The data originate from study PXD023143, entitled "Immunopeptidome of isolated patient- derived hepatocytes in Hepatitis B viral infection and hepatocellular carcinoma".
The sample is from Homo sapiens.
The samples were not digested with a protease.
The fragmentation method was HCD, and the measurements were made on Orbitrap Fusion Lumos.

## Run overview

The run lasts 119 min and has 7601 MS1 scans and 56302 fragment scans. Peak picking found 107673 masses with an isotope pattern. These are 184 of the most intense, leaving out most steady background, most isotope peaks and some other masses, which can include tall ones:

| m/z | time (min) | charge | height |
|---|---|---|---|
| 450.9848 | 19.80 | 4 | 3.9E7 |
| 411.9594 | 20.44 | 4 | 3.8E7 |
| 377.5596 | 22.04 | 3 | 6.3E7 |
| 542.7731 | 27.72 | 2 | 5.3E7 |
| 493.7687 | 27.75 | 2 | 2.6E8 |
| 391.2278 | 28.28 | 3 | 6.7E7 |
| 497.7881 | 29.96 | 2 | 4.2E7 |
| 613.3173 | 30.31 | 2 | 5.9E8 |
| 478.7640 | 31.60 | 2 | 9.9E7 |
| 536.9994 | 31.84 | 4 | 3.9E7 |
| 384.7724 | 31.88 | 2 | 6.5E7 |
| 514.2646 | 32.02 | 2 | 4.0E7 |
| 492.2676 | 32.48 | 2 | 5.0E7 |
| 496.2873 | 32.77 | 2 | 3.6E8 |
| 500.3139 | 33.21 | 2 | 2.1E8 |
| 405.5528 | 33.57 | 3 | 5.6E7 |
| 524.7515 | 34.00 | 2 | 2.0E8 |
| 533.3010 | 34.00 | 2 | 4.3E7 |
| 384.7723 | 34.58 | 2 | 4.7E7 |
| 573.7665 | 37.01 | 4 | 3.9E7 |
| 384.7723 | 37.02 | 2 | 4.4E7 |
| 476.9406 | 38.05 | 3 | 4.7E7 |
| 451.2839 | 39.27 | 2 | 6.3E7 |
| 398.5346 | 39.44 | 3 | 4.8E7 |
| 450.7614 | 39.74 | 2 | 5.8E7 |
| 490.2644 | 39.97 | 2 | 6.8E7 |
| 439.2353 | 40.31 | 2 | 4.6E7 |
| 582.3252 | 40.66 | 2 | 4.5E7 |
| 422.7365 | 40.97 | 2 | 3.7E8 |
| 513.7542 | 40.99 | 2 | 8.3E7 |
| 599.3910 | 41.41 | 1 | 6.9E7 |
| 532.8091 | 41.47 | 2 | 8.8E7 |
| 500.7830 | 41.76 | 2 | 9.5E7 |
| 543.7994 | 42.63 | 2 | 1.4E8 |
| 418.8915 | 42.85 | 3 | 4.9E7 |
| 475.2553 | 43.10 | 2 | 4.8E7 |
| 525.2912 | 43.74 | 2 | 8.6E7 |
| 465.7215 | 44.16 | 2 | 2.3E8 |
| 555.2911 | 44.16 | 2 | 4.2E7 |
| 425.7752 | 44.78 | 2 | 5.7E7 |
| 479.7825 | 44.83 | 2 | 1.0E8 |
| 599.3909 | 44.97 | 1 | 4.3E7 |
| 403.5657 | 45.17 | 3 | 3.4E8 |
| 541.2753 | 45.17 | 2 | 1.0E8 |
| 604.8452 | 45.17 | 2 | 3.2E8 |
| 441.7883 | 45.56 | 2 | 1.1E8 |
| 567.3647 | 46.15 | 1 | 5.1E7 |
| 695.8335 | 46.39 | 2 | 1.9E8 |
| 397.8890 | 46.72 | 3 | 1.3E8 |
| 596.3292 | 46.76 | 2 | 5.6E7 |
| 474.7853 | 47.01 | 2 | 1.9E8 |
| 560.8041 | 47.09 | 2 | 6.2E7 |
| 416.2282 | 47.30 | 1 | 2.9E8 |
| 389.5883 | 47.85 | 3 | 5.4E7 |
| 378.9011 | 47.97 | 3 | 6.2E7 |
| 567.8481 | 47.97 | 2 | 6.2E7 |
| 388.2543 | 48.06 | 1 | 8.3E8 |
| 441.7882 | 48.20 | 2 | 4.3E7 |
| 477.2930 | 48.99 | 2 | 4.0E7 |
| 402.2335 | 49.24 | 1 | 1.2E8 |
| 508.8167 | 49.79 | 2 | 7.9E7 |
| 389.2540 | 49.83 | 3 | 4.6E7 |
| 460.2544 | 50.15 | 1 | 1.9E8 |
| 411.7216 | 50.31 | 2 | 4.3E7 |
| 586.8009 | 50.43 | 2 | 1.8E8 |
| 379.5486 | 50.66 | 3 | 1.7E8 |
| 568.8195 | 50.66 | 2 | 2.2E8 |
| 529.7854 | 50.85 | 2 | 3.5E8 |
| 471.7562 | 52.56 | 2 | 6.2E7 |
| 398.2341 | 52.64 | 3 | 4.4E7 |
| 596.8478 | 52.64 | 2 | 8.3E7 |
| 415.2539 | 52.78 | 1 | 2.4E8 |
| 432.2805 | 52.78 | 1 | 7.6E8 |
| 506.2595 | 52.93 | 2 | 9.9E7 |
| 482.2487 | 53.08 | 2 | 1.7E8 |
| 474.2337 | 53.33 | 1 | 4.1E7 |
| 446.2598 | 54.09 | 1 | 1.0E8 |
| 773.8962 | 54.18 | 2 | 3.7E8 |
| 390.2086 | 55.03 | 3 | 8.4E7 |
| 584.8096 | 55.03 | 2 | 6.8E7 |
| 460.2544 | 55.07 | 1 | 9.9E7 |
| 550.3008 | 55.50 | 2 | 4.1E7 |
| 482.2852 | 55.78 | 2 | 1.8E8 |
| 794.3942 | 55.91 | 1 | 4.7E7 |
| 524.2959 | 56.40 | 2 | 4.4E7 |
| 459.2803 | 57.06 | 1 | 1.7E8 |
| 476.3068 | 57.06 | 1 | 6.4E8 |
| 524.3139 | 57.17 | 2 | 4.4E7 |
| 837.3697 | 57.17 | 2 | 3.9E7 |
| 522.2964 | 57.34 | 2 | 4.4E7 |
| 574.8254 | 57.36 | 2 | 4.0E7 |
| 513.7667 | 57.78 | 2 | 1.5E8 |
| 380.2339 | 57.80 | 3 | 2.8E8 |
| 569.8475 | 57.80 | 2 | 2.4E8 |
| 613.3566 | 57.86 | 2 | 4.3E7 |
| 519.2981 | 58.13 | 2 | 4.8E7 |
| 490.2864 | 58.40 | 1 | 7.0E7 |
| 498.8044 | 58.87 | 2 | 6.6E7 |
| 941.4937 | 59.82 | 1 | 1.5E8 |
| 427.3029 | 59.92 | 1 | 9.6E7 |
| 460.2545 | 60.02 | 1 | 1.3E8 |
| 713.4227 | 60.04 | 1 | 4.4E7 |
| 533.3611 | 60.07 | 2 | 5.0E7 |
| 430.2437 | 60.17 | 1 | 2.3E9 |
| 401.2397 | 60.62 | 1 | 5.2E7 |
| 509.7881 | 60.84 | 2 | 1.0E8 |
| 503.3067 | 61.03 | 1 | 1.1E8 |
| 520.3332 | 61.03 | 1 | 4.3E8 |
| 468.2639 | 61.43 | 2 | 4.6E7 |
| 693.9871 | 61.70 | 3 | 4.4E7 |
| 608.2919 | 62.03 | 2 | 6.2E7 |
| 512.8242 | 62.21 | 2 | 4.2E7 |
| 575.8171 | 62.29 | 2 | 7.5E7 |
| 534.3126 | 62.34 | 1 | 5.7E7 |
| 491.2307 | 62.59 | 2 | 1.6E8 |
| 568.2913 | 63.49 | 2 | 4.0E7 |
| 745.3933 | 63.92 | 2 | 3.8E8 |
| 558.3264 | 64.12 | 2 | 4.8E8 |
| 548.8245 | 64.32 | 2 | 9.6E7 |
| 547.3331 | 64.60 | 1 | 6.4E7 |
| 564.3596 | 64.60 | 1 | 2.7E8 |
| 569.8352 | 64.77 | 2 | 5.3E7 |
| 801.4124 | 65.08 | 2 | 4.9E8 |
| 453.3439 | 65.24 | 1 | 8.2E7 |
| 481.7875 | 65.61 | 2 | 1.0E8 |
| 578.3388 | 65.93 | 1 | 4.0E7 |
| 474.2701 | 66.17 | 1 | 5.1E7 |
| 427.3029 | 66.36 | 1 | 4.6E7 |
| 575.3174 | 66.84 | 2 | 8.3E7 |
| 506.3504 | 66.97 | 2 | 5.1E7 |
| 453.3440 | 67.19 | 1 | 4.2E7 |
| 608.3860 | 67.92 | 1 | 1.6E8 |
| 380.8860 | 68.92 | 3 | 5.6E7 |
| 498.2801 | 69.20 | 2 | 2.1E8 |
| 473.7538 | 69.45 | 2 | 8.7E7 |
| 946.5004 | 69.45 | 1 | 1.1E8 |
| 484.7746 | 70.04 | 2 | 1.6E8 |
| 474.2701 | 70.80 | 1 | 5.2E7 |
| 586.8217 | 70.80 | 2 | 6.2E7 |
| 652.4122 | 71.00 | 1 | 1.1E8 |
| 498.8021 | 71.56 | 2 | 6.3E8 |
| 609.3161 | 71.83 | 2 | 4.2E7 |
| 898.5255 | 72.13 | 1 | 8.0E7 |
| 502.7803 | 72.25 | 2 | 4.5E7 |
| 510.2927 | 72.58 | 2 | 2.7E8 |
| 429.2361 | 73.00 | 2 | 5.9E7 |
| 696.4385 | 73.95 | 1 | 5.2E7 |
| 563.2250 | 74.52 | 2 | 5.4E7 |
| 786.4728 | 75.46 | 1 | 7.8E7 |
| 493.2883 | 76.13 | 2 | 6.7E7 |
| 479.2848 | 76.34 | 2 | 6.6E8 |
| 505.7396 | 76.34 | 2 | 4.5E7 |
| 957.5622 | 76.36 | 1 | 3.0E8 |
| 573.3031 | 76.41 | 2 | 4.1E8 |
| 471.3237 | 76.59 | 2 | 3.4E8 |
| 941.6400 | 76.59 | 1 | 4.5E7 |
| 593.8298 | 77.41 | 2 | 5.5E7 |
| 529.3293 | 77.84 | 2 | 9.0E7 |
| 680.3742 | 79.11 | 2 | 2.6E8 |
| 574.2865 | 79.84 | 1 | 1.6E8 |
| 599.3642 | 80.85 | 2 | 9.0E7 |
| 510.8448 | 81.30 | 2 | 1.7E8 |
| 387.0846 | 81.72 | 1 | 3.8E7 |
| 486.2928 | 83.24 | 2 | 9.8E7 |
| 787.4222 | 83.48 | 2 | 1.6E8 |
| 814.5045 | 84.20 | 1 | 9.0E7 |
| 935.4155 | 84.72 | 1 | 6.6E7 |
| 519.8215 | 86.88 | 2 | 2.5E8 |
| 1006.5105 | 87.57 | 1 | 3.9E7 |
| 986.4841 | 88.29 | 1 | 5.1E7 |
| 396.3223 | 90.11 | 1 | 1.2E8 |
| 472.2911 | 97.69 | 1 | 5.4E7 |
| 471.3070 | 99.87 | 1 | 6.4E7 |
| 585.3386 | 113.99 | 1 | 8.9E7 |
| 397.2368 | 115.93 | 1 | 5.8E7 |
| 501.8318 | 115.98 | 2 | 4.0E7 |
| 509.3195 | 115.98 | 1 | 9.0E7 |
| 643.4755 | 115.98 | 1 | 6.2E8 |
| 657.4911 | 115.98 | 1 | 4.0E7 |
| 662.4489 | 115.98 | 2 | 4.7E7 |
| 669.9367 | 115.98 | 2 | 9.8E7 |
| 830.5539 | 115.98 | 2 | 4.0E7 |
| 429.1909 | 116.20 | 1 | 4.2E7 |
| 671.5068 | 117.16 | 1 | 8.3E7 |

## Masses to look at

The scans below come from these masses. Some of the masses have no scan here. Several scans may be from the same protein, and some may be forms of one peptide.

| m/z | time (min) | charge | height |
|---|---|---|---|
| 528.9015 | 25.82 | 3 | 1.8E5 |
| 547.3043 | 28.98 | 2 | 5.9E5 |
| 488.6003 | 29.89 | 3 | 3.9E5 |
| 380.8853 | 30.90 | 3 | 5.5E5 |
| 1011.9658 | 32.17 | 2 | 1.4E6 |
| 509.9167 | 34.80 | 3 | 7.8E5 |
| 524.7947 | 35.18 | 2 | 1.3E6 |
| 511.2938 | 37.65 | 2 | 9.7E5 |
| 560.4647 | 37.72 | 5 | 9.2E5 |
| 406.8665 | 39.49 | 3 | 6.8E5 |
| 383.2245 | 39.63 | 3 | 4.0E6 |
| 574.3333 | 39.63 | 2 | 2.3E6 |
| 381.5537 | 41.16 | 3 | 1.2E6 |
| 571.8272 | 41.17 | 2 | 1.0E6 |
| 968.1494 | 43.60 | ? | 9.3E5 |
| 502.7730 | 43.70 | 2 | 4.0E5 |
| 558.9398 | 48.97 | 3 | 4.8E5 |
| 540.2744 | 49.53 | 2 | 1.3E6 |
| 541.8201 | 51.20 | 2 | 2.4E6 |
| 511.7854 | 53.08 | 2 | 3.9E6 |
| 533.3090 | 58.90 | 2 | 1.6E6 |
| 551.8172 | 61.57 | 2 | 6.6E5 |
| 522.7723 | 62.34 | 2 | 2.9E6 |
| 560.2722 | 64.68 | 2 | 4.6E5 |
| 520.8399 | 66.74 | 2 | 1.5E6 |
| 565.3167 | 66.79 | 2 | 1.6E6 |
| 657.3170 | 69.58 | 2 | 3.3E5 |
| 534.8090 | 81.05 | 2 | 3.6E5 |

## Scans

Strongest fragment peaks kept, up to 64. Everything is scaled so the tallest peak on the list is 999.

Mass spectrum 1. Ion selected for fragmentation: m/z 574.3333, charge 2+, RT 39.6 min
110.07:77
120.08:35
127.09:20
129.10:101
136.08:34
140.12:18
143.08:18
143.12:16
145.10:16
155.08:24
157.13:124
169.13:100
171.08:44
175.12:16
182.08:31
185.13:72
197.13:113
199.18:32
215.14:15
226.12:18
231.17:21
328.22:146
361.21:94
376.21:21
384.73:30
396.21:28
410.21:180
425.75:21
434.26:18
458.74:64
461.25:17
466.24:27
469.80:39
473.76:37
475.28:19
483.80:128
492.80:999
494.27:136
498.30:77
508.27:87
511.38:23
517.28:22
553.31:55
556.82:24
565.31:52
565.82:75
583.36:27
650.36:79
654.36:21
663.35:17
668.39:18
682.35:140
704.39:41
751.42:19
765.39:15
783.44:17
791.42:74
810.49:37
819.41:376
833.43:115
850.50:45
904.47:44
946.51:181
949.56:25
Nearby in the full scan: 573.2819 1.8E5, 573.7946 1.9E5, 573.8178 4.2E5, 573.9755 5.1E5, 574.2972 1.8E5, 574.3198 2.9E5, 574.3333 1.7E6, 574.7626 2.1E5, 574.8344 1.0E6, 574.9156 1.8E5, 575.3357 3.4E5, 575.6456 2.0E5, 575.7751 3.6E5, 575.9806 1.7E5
Annotated peaks:
immonium Y: 136.08
a2+: 157.13
y1+: 182.08
b2+: 185.13
y5++: 361.21
y3+: 466.24
y7-NH3++: 473.76
b8-NH3++: 475.28
b8++: 483.80
int(IERV): 498.30
y4+: 565.31
p-NH3++: 565.82
b5+: 583.36
y5-NH3+: 704.39
b7+: 810.49
y6-NH3+: 833.43
y7-NH3+: 946.51
b8-NH3+: 949.56
Proposed peptide: AIIERVQRY
Posterior probability: 99%

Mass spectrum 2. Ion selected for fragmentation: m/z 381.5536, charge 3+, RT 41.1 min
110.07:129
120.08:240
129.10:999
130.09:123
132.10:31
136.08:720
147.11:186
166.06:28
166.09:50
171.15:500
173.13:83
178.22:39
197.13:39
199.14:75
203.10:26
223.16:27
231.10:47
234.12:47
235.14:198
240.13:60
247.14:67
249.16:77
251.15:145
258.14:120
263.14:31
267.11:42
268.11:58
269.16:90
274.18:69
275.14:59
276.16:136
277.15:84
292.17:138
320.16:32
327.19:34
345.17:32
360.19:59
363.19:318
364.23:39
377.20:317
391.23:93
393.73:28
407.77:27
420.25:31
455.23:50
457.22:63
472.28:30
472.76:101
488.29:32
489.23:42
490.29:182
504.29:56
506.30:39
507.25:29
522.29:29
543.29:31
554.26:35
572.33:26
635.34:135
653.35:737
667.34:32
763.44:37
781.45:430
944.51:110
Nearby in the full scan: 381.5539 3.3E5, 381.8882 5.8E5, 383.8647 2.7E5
Annotated peaks:
y1-H2O+: 129.10
y1-NH3+: 130.09
immonium Y: 136.08
y1+: 147.11
a2+: 171.15
b2+: 199.14
int(TE-CO): 203.10
int(TE): 231.10
int(VY-CO): 235.14
int(YL-CO): 249.16
y2-H2O+: 258.14
int(VY): 263.14
y2+: 276.16
int(YL): 277.15
int(YK): 292.17
b5++: 327.19
y3+: 377.20
y6++: 391.23
int(YKY): 455.23
y4-H2O+: 472.28
y7++: 472.76
y4+: 490.29
int(KYLT): 506.30
int(YLTE): 507.25
y8++: 522.29
y5-H2O+: 635.34
y5+: 653.35
y6-H2O+: 763.44
y6+: 781.45
y7+: 944.51
Proposed peptide: VVYKYLTEK
Posterior probability: 99%

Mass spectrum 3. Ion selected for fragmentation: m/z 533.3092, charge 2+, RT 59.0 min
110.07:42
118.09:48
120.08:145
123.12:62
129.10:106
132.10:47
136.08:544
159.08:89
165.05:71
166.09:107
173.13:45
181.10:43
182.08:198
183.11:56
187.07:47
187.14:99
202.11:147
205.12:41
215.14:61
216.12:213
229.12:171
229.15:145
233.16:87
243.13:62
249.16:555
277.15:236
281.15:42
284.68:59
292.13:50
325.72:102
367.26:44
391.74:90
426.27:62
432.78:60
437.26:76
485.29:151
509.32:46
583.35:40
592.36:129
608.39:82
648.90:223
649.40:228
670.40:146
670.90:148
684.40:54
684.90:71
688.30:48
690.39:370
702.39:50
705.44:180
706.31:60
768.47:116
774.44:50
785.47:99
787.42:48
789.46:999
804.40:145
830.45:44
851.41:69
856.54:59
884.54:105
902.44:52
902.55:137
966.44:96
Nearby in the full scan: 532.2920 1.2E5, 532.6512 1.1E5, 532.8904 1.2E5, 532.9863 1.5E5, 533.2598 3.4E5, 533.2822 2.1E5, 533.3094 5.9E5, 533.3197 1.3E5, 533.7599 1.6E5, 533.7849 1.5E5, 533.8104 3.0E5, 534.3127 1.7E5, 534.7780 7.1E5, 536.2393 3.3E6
Annotated peaks:
immonium Y: 136.08
y1+: 182.08
a2+: 249.16
b2+: 277.15
y2+: 281.15
y6+: 690.39
b7+: 785.47
y7+: 789.46
a8+: 856.54
b8+: 884.54
y8+: 902.55
Proposed peptide: YLVGRPVVY
Posterior probability: 99%

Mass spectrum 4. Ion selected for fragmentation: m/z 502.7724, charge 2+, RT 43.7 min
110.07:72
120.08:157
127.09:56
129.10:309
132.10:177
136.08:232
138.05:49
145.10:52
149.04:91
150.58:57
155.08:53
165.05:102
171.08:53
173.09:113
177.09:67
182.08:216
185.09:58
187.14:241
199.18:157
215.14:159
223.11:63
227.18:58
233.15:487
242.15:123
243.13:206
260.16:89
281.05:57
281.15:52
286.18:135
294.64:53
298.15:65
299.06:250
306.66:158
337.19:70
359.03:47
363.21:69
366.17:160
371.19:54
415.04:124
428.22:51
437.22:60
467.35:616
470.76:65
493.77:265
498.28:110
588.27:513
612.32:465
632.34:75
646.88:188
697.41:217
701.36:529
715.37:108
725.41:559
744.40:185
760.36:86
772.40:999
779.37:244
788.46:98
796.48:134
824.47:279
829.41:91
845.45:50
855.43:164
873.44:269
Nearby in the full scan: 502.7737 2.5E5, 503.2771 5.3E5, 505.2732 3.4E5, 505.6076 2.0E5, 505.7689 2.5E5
Annotated peaks:
y1+: 132.10
y2-H2O+: 215.14
y2+: 233.15
y3-H2O+: 286.18
b5++: 294.64
b8-H2O++: 428.22
b8++: 437.22
p-H2O++: 493.77
b5+: 588.27
b6+: 701.36
a7+: 744.40
b7+: 772.40
a8+: 845.45
b8-H2O+: 855.43
b8+: 873.44
Proposed peptide: TQRSDIATL
Posterior probability: 98%

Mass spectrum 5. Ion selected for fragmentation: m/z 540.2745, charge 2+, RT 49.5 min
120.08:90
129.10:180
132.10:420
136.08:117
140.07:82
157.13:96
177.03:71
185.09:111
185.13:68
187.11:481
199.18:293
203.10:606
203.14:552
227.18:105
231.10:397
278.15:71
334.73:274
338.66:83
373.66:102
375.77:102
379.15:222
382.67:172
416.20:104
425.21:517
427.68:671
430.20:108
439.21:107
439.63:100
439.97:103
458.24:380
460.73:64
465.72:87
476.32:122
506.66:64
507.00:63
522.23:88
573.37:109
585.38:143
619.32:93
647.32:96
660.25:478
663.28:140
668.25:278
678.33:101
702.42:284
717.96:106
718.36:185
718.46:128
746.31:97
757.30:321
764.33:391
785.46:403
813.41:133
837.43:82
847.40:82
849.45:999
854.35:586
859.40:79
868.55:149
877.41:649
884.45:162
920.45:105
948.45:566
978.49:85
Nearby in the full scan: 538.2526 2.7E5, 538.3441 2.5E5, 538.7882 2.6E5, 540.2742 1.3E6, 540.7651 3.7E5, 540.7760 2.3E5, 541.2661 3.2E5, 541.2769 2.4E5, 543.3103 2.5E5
Annotated peaks:
y1+: 132.10
y2-H2O+: 185.13
a2+: 203.10
y2+: 203.14
b2+: 231.10
b6-H2O++: 373.66
b6++: 382.67
b7-H2O++: 430.20
b7++: 439.21
b8-H2O++: 465.72
y5+: 573.37
b5+: 663.28
y6+: 702.42
b6-H2O+: 746.31
b6+: 764.33
y7-CH4SO+: 785.46
b7-CH4SO+: 813.41
y7+: 849.45
b7-H2O+: 859.40
b7+: 877.41
b8-CH4SO+: 884.45
a8+: 920.45
b8+: 948.45
y8+: 978.49
Proposed peptide: TEM[+15.9949]ERTLAL
Posterior probability: 99%

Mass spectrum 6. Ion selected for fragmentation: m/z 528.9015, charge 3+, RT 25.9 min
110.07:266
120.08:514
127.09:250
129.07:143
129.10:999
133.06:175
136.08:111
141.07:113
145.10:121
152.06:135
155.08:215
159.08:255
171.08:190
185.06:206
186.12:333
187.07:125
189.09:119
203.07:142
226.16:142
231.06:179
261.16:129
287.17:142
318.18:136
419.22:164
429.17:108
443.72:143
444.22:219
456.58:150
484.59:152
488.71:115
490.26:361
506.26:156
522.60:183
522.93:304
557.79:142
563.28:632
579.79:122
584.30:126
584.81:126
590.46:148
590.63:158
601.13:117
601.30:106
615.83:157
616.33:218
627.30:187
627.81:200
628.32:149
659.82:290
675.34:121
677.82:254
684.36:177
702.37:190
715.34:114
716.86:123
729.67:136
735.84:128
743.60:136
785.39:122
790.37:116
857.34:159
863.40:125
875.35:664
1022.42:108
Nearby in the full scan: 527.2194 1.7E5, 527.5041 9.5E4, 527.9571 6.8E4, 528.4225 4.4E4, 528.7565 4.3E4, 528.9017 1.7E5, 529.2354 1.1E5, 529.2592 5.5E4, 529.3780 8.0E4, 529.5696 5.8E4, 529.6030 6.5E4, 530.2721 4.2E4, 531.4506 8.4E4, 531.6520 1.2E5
Annotated peaks:
immonium F: 120.08
y1+: 133.06
a2+: 203.07
b2+: 231.06
y2+: 261.16
int(TGK): 287.17
y3+: 318.18
y4+: 419.22
b9-H2O++: 429.17
y5+: 506.26
y6+: 563.28
y13++: 627.30
y14++: 677.82
b9-H2O+: 857.34
b9+: 875.35
b10+: 1022.42
Proposed peptide: DDTERGSGGFGSTGKN
Posterior probability: 99%

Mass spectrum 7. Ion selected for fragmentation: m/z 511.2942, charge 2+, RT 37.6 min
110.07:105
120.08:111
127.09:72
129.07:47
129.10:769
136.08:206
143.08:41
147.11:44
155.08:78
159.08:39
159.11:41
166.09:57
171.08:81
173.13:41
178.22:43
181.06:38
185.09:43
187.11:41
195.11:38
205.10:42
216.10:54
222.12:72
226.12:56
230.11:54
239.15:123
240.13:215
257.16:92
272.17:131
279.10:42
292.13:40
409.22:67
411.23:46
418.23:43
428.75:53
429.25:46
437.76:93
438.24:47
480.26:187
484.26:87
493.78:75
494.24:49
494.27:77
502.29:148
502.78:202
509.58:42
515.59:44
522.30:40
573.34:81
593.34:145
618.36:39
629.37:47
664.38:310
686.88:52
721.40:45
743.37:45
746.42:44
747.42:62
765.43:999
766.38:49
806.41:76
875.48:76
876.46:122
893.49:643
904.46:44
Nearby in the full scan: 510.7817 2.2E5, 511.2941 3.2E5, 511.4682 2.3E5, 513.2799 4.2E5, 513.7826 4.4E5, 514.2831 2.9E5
Annotated peaks:
immonium F: 120.08
int(AS): 159.08
y1+: 166.09
int(QT): 230.11
b2-H2O+: 239.15
b2-NH3+: 240.13
b2+: 257.16
y3+: 409.22
b4-H2O+: 411.23
b8++: 428.75
b4+: 429.25
y8-H2O++: 438.24
y4+: 480.26
p-H2O++: 502.29
p-NH3++: 502.78
y5+: 593.34
y6+: 664.38
y7-H2O+: 747.42
y7+: 765.43
y8-H2O+: 875.48
y8-NH3+: 876.46
y8+: 893.49
Proposed peptide: KQTALASRF
Posterior probability: 99%

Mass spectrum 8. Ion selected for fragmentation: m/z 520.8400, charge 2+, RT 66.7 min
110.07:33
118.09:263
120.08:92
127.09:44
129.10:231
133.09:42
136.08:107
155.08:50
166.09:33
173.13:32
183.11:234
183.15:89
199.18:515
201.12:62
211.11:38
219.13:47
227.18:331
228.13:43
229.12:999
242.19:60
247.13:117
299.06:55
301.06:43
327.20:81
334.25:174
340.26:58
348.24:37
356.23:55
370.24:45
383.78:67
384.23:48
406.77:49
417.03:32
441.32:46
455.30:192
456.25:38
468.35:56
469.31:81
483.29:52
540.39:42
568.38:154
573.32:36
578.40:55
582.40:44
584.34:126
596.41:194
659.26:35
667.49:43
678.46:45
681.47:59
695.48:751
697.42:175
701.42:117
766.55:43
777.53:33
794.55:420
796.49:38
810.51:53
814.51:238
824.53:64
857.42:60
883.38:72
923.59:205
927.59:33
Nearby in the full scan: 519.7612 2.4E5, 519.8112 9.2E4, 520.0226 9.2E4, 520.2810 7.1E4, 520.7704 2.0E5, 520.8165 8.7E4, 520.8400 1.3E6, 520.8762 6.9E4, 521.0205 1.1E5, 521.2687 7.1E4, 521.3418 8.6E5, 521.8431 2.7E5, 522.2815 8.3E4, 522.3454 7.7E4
Annotated peaks:
y1+: 118.09
a2+: 199.18
b2+: 227.18
int(QV): 228.13
y2-H2O+: 229.12
int(IK): 242.19
y2+: 247.13
int(QVV): 327.20
b3+: 340.26
b6++: 348.24
int(KQV): 356.23
int(IKQ): 370.24
int(KQVV): 455.30
int(QVVE): 456.25
b4+: 468.35
int(IKQV): 469.31
y5+: 573.32
b5-H2O+: 578.40
b5+: 596.41
a6+: 667.49
b6-NH3+: 678.46
b6+: 695.48
y6+: 701.42
a7+: 766.55
b7-NH3+: 777.53
b7+: 794.55
y7-H2O+: 796.49
y7+: 814.51
b8+: 923.59
y8+: 927.59
Proposed peptide: LLIKQVVEV
Posterior probability: 99%

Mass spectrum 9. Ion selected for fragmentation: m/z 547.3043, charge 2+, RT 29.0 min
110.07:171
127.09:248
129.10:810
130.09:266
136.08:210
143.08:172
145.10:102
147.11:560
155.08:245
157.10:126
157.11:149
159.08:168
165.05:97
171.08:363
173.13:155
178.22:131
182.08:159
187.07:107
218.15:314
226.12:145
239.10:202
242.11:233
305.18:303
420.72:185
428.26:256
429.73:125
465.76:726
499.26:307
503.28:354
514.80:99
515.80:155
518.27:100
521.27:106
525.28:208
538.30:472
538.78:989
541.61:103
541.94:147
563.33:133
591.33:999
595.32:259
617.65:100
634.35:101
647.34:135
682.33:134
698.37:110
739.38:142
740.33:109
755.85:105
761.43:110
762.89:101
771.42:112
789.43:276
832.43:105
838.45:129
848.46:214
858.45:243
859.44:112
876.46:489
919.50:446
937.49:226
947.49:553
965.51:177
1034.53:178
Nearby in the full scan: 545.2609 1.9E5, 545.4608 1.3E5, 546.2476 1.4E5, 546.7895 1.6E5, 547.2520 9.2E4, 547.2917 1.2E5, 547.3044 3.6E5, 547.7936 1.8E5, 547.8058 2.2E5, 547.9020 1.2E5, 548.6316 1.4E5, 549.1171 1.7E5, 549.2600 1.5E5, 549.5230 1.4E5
Annotated peaks:
y1-H2O+: 129.10
y1-NH3+: 130.09
immonium Y: 136.08
y1+: 147.11
int(SA): 159.08
y2+: 218.15
y3+: 305.18
b4+: 428.26
b8-H2O++: 429.73
y5+: 503.28
p-H2O++: 538.30
a5+: 563.33
b5+: 591.33
a7+: 761.43
b7-H2O+: 771.42
b7+: 789.43
a8+: 848.46
b8-H2O+: 858.45
b8+: 876.46
a9+: 919.50
b9+: 947.49
Proposed peptide: RSAIYPTSAK
Posterior probability: 99%

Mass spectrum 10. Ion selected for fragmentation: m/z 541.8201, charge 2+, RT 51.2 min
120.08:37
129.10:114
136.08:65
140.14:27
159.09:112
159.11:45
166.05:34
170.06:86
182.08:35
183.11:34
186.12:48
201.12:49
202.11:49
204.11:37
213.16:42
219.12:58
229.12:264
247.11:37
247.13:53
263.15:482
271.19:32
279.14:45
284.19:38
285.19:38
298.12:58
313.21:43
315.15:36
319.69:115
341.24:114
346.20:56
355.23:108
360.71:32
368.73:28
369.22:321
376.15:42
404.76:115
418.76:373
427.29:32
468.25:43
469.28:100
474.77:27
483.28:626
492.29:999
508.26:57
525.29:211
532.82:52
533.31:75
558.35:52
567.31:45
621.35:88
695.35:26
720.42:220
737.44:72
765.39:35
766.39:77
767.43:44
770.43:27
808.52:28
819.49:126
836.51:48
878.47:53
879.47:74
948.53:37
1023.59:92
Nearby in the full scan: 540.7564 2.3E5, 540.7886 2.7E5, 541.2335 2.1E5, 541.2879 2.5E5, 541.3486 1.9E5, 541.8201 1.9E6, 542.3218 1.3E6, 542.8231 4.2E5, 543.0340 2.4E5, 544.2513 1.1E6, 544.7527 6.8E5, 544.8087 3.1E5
Annotated peaks:
int(LV): 213.16
y2-H2O+: 229.12
y2+: 247.13
b4++: 263.15
b2+: 313.21
b5++: 319.69
y3+: 346.20
b6-NH3++: 360.71
b6++: 369.22
b7++: 418.76
b8-NH3++: 474.77
b8++: 483.28
b4-NH3+: 508.26
b4+: 525.29
p-H2O++: 532.82
p-NH3++: 533.31
y5+: 558.35
b5-NH3+: 621.35
b6-NH3+: 720.42
b6+: 737.44
y7+: 770.43
a7+: 808.52
b7-NH3+: 819.49
b7+: 836.51
b8-NH3+: 948.53
Proposed peptide: RRPDLVVEV
Posterior probability: 99%

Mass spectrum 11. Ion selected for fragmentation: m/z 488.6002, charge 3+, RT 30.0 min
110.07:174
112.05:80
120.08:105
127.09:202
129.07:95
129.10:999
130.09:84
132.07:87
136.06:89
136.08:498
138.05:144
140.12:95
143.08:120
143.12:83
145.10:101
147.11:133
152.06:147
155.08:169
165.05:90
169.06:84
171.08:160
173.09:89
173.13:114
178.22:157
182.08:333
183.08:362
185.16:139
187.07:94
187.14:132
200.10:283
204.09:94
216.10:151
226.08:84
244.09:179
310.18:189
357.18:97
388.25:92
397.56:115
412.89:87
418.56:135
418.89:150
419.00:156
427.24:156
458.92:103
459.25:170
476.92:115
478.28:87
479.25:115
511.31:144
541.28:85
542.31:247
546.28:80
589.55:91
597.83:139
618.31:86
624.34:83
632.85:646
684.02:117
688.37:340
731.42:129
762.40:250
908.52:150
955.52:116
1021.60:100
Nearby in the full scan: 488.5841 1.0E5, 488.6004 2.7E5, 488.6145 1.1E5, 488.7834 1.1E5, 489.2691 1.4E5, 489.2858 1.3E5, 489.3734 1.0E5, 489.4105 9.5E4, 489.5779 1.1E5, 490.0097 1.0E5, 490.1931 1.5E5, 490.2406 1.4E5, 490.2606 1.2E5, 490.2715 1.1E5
Annotated peaks:
immonium Y: 136.08
y1+: 182.08
b2-NH3+: 183.08
b2+: 200.10
y2+: 310.18
int(NEL): 357.18
y8++: 511.31
y10-NH3++: 624.34
y10++: 632.85
y11-NH3++: 688.37
y7+: 908.52
y8+: 1021.60
Proposed peptide: AQNELDQKKVKY
Posterior probability: 90%

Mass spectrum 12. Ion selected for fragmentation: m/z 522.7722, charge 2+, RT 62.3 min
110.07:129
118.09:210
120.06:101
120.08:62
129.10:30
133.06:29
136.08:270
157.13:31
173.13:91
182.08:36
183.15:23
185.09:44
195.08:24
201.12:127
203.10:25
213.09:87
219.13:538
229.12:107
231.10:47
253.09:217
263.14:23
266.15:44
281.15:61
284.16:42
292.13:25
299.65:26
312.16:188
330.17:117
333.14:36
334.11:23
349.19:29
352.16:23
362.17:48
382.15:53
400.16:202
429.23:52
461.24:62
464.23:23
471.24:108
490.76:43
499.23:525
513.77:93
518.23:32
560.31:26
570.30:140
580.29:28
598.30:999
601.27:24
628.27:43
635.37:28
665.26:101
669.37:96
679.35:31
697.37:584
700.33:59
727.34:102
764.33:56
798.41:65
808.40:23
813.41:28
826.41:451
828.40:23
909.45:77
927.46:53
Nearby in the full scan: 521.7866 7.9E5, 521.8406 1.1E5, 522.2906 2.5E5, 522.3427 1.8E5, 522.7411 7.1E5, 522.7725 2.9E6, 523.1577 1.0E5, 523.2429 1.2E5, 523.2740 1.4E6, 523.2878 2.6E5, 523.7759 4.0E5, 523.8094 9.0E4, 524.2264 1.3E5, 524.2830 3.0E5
Annotated peaks:
immonium H: 110.07
y1+: 118.09
immonium F: 120.08
y2-H2O+: 201.12
int(ET-CO): 203.10
int(ET-H2O): 213.09
y2+: 219.13
int(VE): 229.12
int(ET): 231.10
b2+: 253.09
b5++: 299.65
y3-H2O+: 330.17
b6++: 349.19
int(DFV): 362.17
b3-H2O+: 382.15
b3+: 400.16
y4-H2O+: 429.23
int(DFVV): 461.24
b8++: 464.23
a4+: 471.24
b4+: 499.23
p-H2O++: 513.77
a5+: 570.30
b5-H2O+: 580.29
b5+: 598.30
a6+: 669.37
b6-H2O+: 679.35
b6+: 697.37
a7+: 798.41
b7-H2O+: 808.40
b7+: 826.41
b8-H2O+: 909.45
b8+: 927.46
Proposed peptide: HDFVVVETV
Posterior probability: 99%

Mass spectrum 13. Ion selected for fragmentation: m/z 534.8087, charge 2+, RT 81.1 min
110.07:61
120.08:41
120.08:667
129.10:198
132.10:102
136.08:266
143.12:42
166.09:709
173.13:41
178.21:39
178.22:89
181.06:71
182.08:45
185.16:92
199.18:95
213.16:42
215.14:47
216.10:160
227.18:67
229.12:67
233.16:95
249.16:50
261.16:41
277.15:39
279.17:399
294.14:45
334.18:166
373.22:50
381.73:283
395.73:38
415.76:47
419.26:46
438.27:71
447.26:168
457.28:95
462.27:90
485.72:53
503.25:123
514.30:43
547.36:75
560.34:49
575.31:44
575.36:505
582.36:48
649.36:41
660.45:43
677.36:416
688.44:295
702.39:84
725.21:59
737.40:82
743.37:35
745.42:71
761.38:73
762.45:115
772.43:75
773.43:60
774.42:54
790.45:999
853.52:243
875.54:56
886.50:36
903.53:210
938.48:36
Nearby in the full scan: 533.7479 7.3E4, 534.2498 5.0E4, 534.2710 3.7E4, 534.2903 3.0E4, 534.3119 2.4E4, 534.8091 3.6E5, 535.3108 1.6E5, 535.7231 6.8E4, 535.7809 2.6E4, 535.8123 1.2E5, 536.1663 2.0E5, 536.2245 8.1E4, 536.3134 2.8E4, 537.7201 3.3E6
Annotated peaks:
immonium F: 120.08
immonium Y: 136.08
y1+: 166.09
int(LL-CO): 199.18
b2+: 216.10
int(LL): 227.18
int(YL-CO): 249.16
y2-H2O+: 261.16
int(YL): 277.15
y2+: 279.17
int(LGY): 334.18
b7++: 395.73
int(LGYL): 447.26
b4+: 457.28
int(KLGY): 462.27
b5+: 514.30
a6+: 649.36
b6+: 677.36
a7+: 762.45
b7-H2O+: 772.43
b7-NH3+: 773.43
b7+: 790.45
y7+: 853.52
a8+: 875.54
b8-NH3+: 886.50
b8+: 903.53
Proposed peptide: SQKLGYLLF
Posterior probability: 99%

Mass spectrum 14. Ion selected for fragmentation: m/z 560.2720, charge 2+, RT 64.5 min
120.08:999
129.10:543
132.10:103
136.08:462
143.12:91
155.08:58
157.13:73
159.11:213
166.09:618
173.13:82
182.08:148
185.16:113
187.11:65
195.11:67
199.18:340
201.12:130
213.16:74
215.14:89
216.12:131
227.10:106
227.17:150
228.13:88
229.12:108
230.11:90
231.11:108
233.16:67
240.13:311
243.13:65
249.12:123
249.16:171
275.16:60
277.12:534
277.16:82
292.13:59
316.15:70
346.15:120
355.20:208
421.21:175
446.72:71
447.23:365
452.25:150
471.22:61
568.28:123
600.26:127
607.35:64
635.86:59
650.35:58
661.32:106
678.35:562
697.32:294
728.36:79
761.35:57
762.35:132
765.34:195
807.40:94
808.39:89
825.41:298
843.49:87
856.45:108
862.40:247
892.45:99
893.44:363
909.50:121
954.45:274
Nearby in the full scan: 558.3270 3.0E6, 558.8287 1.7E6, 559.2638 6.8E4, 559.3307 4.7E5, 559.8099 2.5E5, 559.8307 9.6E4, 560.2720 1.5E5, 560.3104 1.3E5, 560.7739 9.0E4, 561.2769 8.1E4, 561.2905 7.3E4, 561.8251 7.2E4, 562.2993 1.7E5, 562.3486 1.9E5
Annotated peaks:
immonium F: 120.08
y1+: 166.09
int(PP): 195.11
int(EP): 227.10
b2-H2O+: 240.13
b5++: 275.16
y2-H2O+: 277.12
b3+: 355.20
int(EPPP): 421.21
b4+: 452.25
int(PPEF): 471.22
int(PPPEF): 568.28
int(PPEFE): 600.26
a6+: 650.35
b6-NH3+: 661.32
b6+: 678.35
int(PPPEFE): 697.32
y6+: 765.34
b7-H2O+: 807.40
b7-NH3+: 808.39
b7+: 825.41
y7+: 862.40
b8+: 954.45
Proposed peptide: KEPPPEFEF
Posterior probability: 99%

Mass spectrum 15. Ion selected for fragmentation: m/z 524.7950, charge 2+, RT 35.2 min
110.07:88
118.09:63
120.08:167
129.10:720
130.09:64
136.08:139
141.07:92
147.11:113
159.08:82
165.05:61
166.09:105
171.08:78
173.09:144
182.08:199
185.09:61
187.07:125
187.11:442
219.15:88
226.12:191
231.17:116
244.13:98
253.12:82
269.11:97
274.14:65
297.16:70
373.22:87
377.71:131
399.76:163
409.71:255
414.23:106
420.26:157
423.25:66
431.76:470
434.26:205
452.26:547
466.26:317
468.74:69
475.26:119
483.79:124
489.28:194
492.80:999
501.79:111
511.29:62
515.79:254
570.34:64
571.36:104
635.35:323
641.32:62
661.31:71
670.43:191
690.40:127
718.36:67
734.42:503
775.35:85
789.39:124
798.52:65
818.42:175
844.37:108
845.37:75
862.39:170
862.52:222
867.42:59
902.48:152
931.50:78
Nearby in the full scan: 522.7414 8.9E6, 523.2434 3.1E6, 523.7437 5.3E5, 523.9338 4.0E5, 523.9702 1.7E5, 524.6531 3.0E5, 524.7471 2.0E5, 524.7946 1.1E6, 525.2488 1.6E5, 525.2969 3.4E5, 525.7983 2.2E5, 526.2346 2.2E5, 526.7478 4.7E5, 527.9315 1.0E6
Annotated peaks:
y1+: 118.09
a2+: 159.08
b2+: 187.07
y2+: 231.17
b3-H2O+: 297.16
y7-CH4SO++: 399.76
b7++: 409.71
b4+: 414.23
y7-NH3++: 423.25
y7++: 431.76
b8++: 466.26
y8++: 489.28
p-CH4SO++: 492.80
p-H2O++: 515.79
b5+: 570.34
y5-CH4SO+: 571.36
y5+: 635.35
y6-CH4SO+: 670.43
y6+: 734.42
y7-CH4SO+: 798.52
b7+: 818.42
y7+: 862.52
b8+: 931.50
Proposed peptide: ADKVRTM[+15.9949]LV
Posterior probability: 99%

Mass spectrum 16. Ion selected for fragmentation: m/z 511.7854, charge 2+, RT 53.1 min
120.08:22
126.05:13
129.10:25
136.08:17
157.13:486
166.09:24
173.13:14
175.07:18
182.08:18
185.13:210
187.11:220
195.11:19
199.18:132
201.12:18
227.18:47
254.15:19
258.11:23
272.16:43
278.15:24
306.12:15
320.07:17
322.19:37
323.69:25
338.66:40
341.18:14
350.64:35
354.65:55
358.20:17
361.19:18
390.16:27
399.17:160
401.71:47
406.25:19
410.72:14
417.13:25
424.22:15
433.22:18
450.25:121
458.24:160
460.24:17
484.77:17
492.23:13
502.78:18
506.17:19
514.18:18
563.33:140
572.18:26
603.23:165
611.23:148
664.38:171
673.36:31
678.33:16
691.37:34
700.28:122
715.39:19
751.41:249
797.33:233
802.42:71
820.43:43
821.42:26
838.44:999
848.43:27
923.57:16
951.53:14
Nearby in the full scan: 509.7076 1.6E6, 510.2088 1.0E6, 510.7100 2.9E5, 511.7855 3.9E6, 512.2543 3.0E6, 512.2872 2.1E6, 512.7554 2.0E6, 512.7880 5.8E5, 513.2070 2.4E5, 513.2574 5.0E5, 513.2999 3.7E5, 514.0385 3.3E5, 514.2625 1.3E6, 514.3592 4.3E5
Annotated peaks:
immonium F: 120.08
a2+: 157.13
y1+: 166.09
int(LS-CO): 173.13
int(SS): 175.07
b2+: 185.13
int(LS): 201.12
b3-H2O+: 254.15
b3+: 272.16
y2+: 322.19
y5-H2O++: 323.69
b4-H2O+: 341.18
y7-H2O++: 410.72
y3-NH3+: 433.22
y3+: 450.25
b5+: 460.24
p-H2O++: 502.78
y4+: 563.33
y5+: 664.38
y6+: 751.41
y7-H2O+: 820.43
y7+: 838.44
y8+: 951.53
Proposed peptide: ALSSTIQRF
Posterior probability: 99%

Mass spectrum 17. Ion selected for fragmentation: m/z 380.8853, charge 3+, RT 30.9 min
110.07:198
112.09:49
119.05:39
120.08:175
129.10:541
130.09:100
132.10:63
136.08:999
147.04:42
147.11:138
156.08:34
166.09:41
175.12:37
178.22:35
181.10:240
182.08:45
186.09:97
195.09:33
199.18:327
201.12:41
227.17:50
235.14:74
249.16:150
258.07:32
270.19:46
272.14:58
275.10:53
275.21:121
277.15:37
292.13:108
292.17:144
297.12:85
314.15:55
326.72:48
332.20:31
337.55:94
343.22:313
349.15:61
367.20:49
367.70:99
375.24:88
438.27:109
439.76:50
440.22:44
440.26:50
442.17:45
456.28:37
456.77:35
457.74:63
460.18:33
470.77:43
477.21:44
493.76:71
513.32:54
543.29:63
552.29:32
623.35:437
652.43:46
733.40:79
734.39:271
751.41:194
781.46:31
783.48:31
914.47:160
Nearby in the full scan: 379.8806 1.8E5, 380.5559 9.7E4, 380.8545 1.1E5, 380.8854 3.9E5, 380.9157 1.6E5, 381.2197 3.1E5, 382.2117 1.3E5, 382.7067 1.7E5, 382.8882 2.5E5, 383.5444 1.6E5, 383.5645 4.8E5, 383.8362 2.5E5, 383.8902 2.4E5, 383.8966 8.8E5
Annotated peaks:
y1-H2O+: 129.10
y1-NH3+: 130.09
immonium Y: 136.08
y1+: 147.11
int(QG): 186.09
a2+: 199.18
b2+: 227.17
int(IY-CO): 249.16
y2+: 275.21
int(IY): 277.15
int(YQ): 292.13
int(YK): 292.17
int(QGQ): 314.15
int(YQG): 349.15
y6-NH3++: 367.70
y3+: 438.27
y7++: 457.74
int(YQGQ): 477.21
y5+: 623.35
y6-NH3+: 734.39
y6+: 751.41
y7+: 914.47
Proposed peptide: IIYQGQYKK
Posterior probability: 99%

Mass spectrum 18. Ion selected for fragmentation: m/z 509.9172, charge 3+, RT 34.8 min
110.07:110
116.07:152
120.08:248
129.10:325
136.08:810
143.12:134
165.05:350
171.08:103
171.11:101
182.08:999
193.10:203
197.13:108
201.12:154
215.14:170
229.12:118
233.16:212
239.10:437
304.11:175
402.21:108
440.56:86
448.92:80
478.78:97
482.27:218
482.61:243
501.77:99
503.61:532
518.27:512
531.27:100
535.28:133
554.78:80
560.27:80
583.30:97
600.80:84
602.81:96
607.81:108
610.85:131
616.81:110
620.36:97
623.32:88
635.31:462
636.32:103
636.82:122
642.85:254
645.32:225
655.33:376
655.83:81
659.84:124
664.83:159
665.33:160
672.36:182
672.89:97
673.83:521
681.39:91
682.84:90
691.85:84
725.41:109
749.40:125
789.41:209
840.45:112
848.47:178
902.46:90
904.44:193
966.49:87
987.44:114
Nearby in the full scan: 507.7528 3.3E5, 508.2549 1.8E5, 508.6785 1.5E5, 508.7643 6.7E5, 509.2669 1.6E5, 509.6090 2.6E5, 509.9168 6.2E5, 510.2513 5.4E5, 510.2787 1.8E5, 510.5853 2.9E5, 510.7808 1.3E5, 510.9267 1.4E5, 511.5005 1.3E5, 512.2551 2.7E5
Annotated peaks:
immonium H: 110.07
b2-NH3++: 120.08
immonium Y: 136.08
y1+: 182.08
y2+: 239.10
b4+: 518.27
b9++: 535.28
b10-H2O++: 607.81
b11-H2O++: 636.32
b11-NH3++: 636.82
b11++: 645.32
b5+: 655.33
b12-H2O++: 664.83
b12-NH3++: 665.33
b12++: 673.83
Proposed peptide: RVFDHKQGTYGGY
Posterior probability: 99%

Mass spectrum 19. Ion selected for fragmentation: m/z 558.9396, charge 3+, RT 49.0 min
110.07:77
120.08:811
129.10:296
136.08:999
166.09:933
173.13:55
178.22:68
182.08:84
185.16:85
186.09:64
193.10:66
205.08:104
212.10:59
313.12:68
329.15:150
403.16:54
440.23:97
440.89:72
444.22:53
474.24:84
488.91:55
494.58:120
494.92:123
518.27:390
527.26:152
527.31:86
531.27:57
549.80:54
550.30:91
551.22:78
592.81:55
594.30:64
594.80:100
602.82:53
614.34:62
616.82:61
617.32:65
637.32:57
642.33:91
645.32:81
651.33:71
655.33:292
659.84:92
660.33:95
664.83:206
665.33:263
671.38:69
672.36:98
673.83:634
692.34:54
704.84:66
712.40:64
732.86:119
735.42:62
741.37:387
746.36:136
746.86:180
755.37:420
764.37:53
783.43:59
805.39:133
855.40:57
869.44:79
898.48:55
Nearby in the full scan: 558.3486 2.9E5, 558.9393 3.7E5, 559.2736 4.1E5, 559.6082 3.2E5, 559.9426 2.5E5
Relative to scan 18, the neutral mass is about 147.07 Da heavier. Shared peaks include that scan's b4+, b5+, b11++ and b12++. Shifted by that mass: that scan's y1+ to 329.15 (y2+ here).
Annotated peaks:
immonium H: 110.07
b2-NH3++: 120.08
immonium Y: 136.08
y1+: 166.09
int(QG): 186.09
y2+: 329.15
b4+: 518.27
b10++: 616.82
b10++ iso1: 617.32
b5-H2O+: 637.32
b11++: 645.32
b5+: 655.33
b12-H2O++: 664.83
b12-H2O++ iso1: 665.33
b12++: 673.83
b13-H2O++: 746.36
b13-NH3++: 746.86
b13++: 755.37
b6+: 783.43
Proposed peptide: RVFDHKQGTYGGYF
Posterior probability: 99%

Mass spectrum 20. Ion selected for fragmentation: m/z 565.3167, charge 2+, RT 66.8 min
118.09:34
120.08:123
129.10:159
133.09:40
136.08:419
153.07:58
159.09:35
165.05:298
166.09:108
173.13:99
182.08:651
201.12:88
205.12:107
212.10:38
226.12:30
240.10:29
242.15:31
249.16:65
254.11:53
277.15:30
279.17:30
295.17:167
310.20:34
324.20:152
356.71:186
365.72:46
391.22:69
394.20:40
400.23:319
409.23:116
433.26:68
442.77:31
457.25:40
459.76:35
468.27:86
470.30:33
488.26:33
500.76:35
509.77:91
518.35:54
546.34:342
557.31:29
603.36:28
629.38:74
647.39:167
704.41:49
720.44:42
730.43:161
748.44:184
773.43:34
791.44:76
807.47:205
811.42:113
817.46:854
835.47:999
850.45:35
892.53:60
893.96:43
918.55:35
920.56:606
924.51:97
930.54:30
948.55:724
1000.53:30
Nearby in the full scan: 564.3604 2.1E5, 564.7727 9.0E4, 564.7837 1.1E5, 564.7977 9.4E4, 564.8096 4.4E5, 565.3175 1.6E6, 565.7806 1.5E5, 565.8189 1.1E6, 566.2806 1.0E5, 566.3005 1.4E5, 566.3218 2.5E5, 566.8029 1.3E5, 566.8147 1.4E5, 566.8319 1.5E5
Annotated peaks:
immonium Y: 136.08
int(SL-CO): 173.13
y1+: 182.08
int(SL): 201.12
y2-H2O+: 277.15
y2+: 295.17
b5++: 324.20
b6-H2O++: 365.72
b7-H2O++: 409.23
b3+: 433.26
a4+: 518.35
b4+: 546.34
b5-H2O+: 629.38
b5+: 647.39
a6+: 720.44
b6-H2O+: 730.43
b6+: 748.44
a7+: 807.47
b7-H2O+: 817.46
b7+: 835.47
a8+: 920.56
b8-H2O+: 930.54
b8+: 948.55
Proposed peptide: RLYITTSLY
Posterior probability: 99%
Further peaks fit a co-eluting peptide: KLLDPEDISV/2 at m/z 564.81, with y1+ 118.09, y2+ 205.12, b4+ 470.30, b7+ 811.42, b8+ 924.51, y9+ 1000.53

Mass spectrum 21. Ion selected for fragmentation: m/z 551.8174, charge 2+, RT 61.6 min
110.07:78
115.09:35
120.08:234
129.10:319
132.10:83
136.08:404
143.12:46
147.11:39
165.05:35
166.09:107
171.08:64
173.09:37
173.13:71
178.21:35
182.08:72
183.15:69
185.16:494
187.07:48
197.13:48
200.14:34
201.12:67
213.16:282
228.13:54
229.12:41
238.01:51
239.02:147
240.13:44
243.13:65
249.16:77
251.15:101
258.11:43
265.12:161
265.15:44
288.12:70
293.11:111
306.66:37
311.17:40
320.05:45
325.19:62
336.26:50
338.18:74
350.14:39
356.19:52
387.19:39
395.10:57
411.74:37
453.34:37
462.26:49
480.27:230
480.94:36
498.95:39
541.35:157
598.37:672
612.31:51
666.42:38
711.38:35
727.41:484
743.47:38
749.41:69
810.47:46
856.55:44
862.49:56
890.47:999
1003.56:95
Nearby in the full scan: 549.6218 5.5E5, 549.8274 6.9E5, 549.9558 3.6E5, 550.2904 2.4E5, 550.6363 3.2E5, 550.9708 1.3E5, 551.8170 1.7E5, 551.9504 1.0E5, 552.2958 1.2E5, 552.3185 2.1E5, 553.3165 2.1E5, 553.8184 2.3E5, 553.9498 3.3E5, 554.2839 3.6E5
Annotated peaks:
y1+: 132.10
immonium Y: 136.08
a2+: 185.16
int(EG): 187.07
int(PV): 197.13
b2+: 213.16
int(YE-CO): 265.12
int(YE): 293.11
int(YEG): 350.14
y5+: 541.35
y6+: 598.37
y7+: 727.41
y8+: 890.47
y9+: 1003.56
Proposed peptide: VLYEGPVRGL
Posterior probability: 99%

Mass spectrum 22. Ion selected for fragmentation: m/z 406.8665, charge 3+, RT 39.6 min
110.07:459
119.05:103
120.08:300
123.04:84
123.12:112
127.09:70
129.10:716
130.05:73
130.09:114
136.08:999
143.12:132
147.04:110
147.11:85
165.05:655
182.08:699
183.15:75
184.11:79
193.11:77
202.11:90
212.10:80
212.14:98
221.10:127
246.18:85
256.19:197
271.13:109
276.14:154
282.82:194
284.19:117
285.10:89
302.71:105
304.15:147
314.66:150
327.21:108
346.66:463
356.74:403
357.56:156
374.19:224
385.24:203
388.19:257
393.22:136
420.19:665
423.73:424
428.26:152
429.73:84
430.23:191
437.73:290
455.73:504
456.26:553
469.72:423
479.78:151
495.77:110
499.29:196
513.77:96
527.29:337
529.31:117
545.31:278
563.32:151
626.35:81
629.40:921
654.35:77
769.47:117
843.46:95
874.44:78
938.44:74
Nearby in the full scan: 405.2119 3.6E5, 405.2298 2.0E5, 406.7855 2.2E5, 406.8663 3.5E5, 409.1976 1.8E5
Annotated peaks:
immonium H: 110.07
immonium F: 120.08
immonium Y: 136.08
y1+: 182.08
b2-CH4SO+: 221.10
b2+: 285.10
b5++: 346.66
b6++: 420.19
b7++: 469.72
y4+: 527.29
b7-CH4SO+: 874.44
b7+: 938.44
Proposed peptide: HM[+15.9949]HNRFVVY
Posterior probability: 99%

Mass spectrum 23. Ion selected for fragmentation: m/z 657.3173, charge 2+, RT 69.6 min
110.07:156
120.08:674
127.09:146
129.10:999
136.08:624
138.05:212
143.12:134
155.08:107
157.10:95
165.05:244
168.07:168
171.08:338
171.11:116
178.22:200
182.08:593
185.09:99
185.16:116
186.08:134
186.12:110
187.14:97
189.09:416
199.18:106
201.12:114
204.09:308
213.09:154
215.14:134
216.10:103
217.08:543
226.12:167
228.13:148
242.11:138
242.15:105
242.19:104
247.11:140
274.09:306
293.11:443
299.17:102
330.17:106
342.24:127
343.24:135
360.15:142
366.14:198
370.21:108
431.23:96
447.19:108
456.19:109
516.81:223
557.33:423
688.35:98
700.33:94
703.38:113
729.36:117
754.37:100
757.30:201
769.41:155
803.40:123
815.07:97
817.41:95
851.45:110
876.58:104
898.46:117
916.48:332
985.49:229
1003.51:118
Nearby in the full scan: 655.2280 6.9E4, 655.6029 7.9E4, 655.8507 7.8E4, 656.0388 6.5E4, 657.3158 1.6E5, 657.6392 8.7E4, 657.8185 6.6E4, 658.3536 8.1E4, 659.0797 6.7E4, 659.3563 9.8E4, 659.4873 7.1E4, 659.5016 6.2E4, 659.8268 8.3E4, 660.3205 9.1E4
Annotated peaks:
immonium F: 120.08
immonium Y: 136.08
y1+: 182.08
a2+: 189.09
b2+: 217.08
y2-H2O+: 293.11
b3+: 330.17
int(PDF): 360.15
int(PDFS): 447.19
b5+: 557.33
y6+: 757.30
b7+: 769.41
b8-H2O+: 898.46
b8+: 916.48
b9-H2O+: 985.49
b9+: 1003.51
Proposed peptide: TDIKVPDFSEY
Posterior probability: 99%

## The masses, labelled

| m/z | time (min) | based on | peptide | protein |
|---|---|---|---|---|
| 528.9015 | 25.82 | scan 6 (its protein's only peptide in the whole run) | DDTERGSGGFGSTGKN | DUT (rests on one peptide) |
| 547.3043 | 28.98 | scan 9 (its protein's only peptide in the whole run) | RSAIYPTSAK | MSRA (rests on one peptide) |
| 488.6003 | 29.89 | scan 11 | AQNELDQKKVKY | GID8 |
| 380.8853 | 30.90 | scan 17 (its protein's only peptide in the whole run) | IIYQGQYKK | INTS10 (rests on one peptide) |
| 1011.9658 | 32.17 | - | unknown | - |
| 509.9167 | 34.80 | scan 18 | RVFDHKQGTYGGY | EIF3CL (or a close relative) |
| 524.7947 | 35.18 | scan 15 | ADKVRTM[+15.9949]LV | EIF3CL (or a close relative) |
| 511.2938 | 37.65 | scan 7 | KQTALASRF | EIF3CL (or a close relative) |
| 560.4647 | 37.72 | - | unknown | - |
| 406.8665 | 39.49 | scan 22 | HM[+15.9949]HNRFVVY | GRK2 (or a close relative) |
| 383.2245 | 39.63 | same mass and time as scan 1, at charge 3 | AIIERVQRY | EIF3CL (or a close relative) |
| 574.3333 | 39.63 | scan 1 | AIIERVQRY | EIF3CL (or a close relative) |
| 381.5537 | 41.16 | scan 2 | VVYKYLTEK | TMEM41B |
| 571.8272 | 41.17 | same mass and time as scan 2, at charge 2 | VVYKYLTEK | TMEM41B |
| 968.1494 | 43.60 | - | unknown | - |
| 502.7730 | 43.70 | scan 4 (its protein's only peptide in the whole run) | TQRSDIATL | USP15 (rests on one peptide) |
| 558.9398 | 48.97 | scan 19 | RVFDHKQGTYGGYF | EIF3CL (or a close relative) |
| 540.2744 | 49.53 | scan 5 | TEM[+15.9949]ERTLAL | GID8 |
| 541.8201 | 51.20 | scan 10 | RRPDLVVEV | ASPDH |
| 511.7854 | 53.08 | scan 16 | ALSSTIQRF | SELENBP1 |
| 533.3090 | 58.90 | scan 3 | YLVGRPVVY | TMEM41B |
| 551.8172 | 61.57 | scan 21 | VLYEGPVRGL | ASPDH |
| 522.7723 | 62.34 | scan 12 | HDFVVVETV | SF3A1 |
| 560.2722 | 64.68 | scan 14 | KEPPPEFEF | SF3A1 |
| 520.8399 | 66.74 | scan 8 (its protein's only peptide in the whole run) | LLIKQVVEV | RCBTB1 (rests on one peptide) |
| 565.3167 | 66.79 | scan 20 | RLYITTSLY | SELENBP1 |
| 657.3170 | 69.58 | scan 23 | TDIKVPDFSEY | UQCRFS1P1 (or a close relative) |
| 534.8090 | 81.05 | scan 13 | SQKLGYLLF | GRK2 |

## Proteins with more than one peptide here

- Scans 1, 7, 15, 18 and 19: 5 peptides of Eukaryotic translation initiation factor 3 subunit C-like protein (EIF3CL, B5ME19). These scans cover residues 248-256, 482-490, 773-781 and 873-886 of its 914 residues. Each could also come from a close relative.
- Scans 2 and 3: 2 peptides of Transmembrane protein 41B (TMEM41B, Q5BJD5). These scans cover residues 168-182 of its 291 residues.
- Scans 5 and 11: 2 peptides of Glucose-induced degradation protein 8 homolog (GID8, Q9NWU2). These scans cover residues 141-149 and 202-213 of its 228 residues.
- Scans 10 and 21: 2 peptides of Aspartate dehydrogenase domain-containing protein (ASPDH, A6ND91). These scans cover residues 66-74 and 174-183 of its 283 residues.
- Scans 12 and 14: 2 peptides of Splicing factor 3A subunit 1 (SF3A1, Q15459). These scans cover residues 144-152 and 277-285 of its 793 residues.
- Scans 13 and 22: 2 peptides of Beta-adrenergic receptor kinase 1 (GRK2, P25098). These scans cover residues 60-68 and 307-315 of its 689 residues. 1 of the peptides could also come from a close relative.
- Scans 16 and 20: 2 peptides of Methanethiol oxidase (SELENBP1, Q13228). These scans cover residues 269-277 and 398-406 of its 472 residues.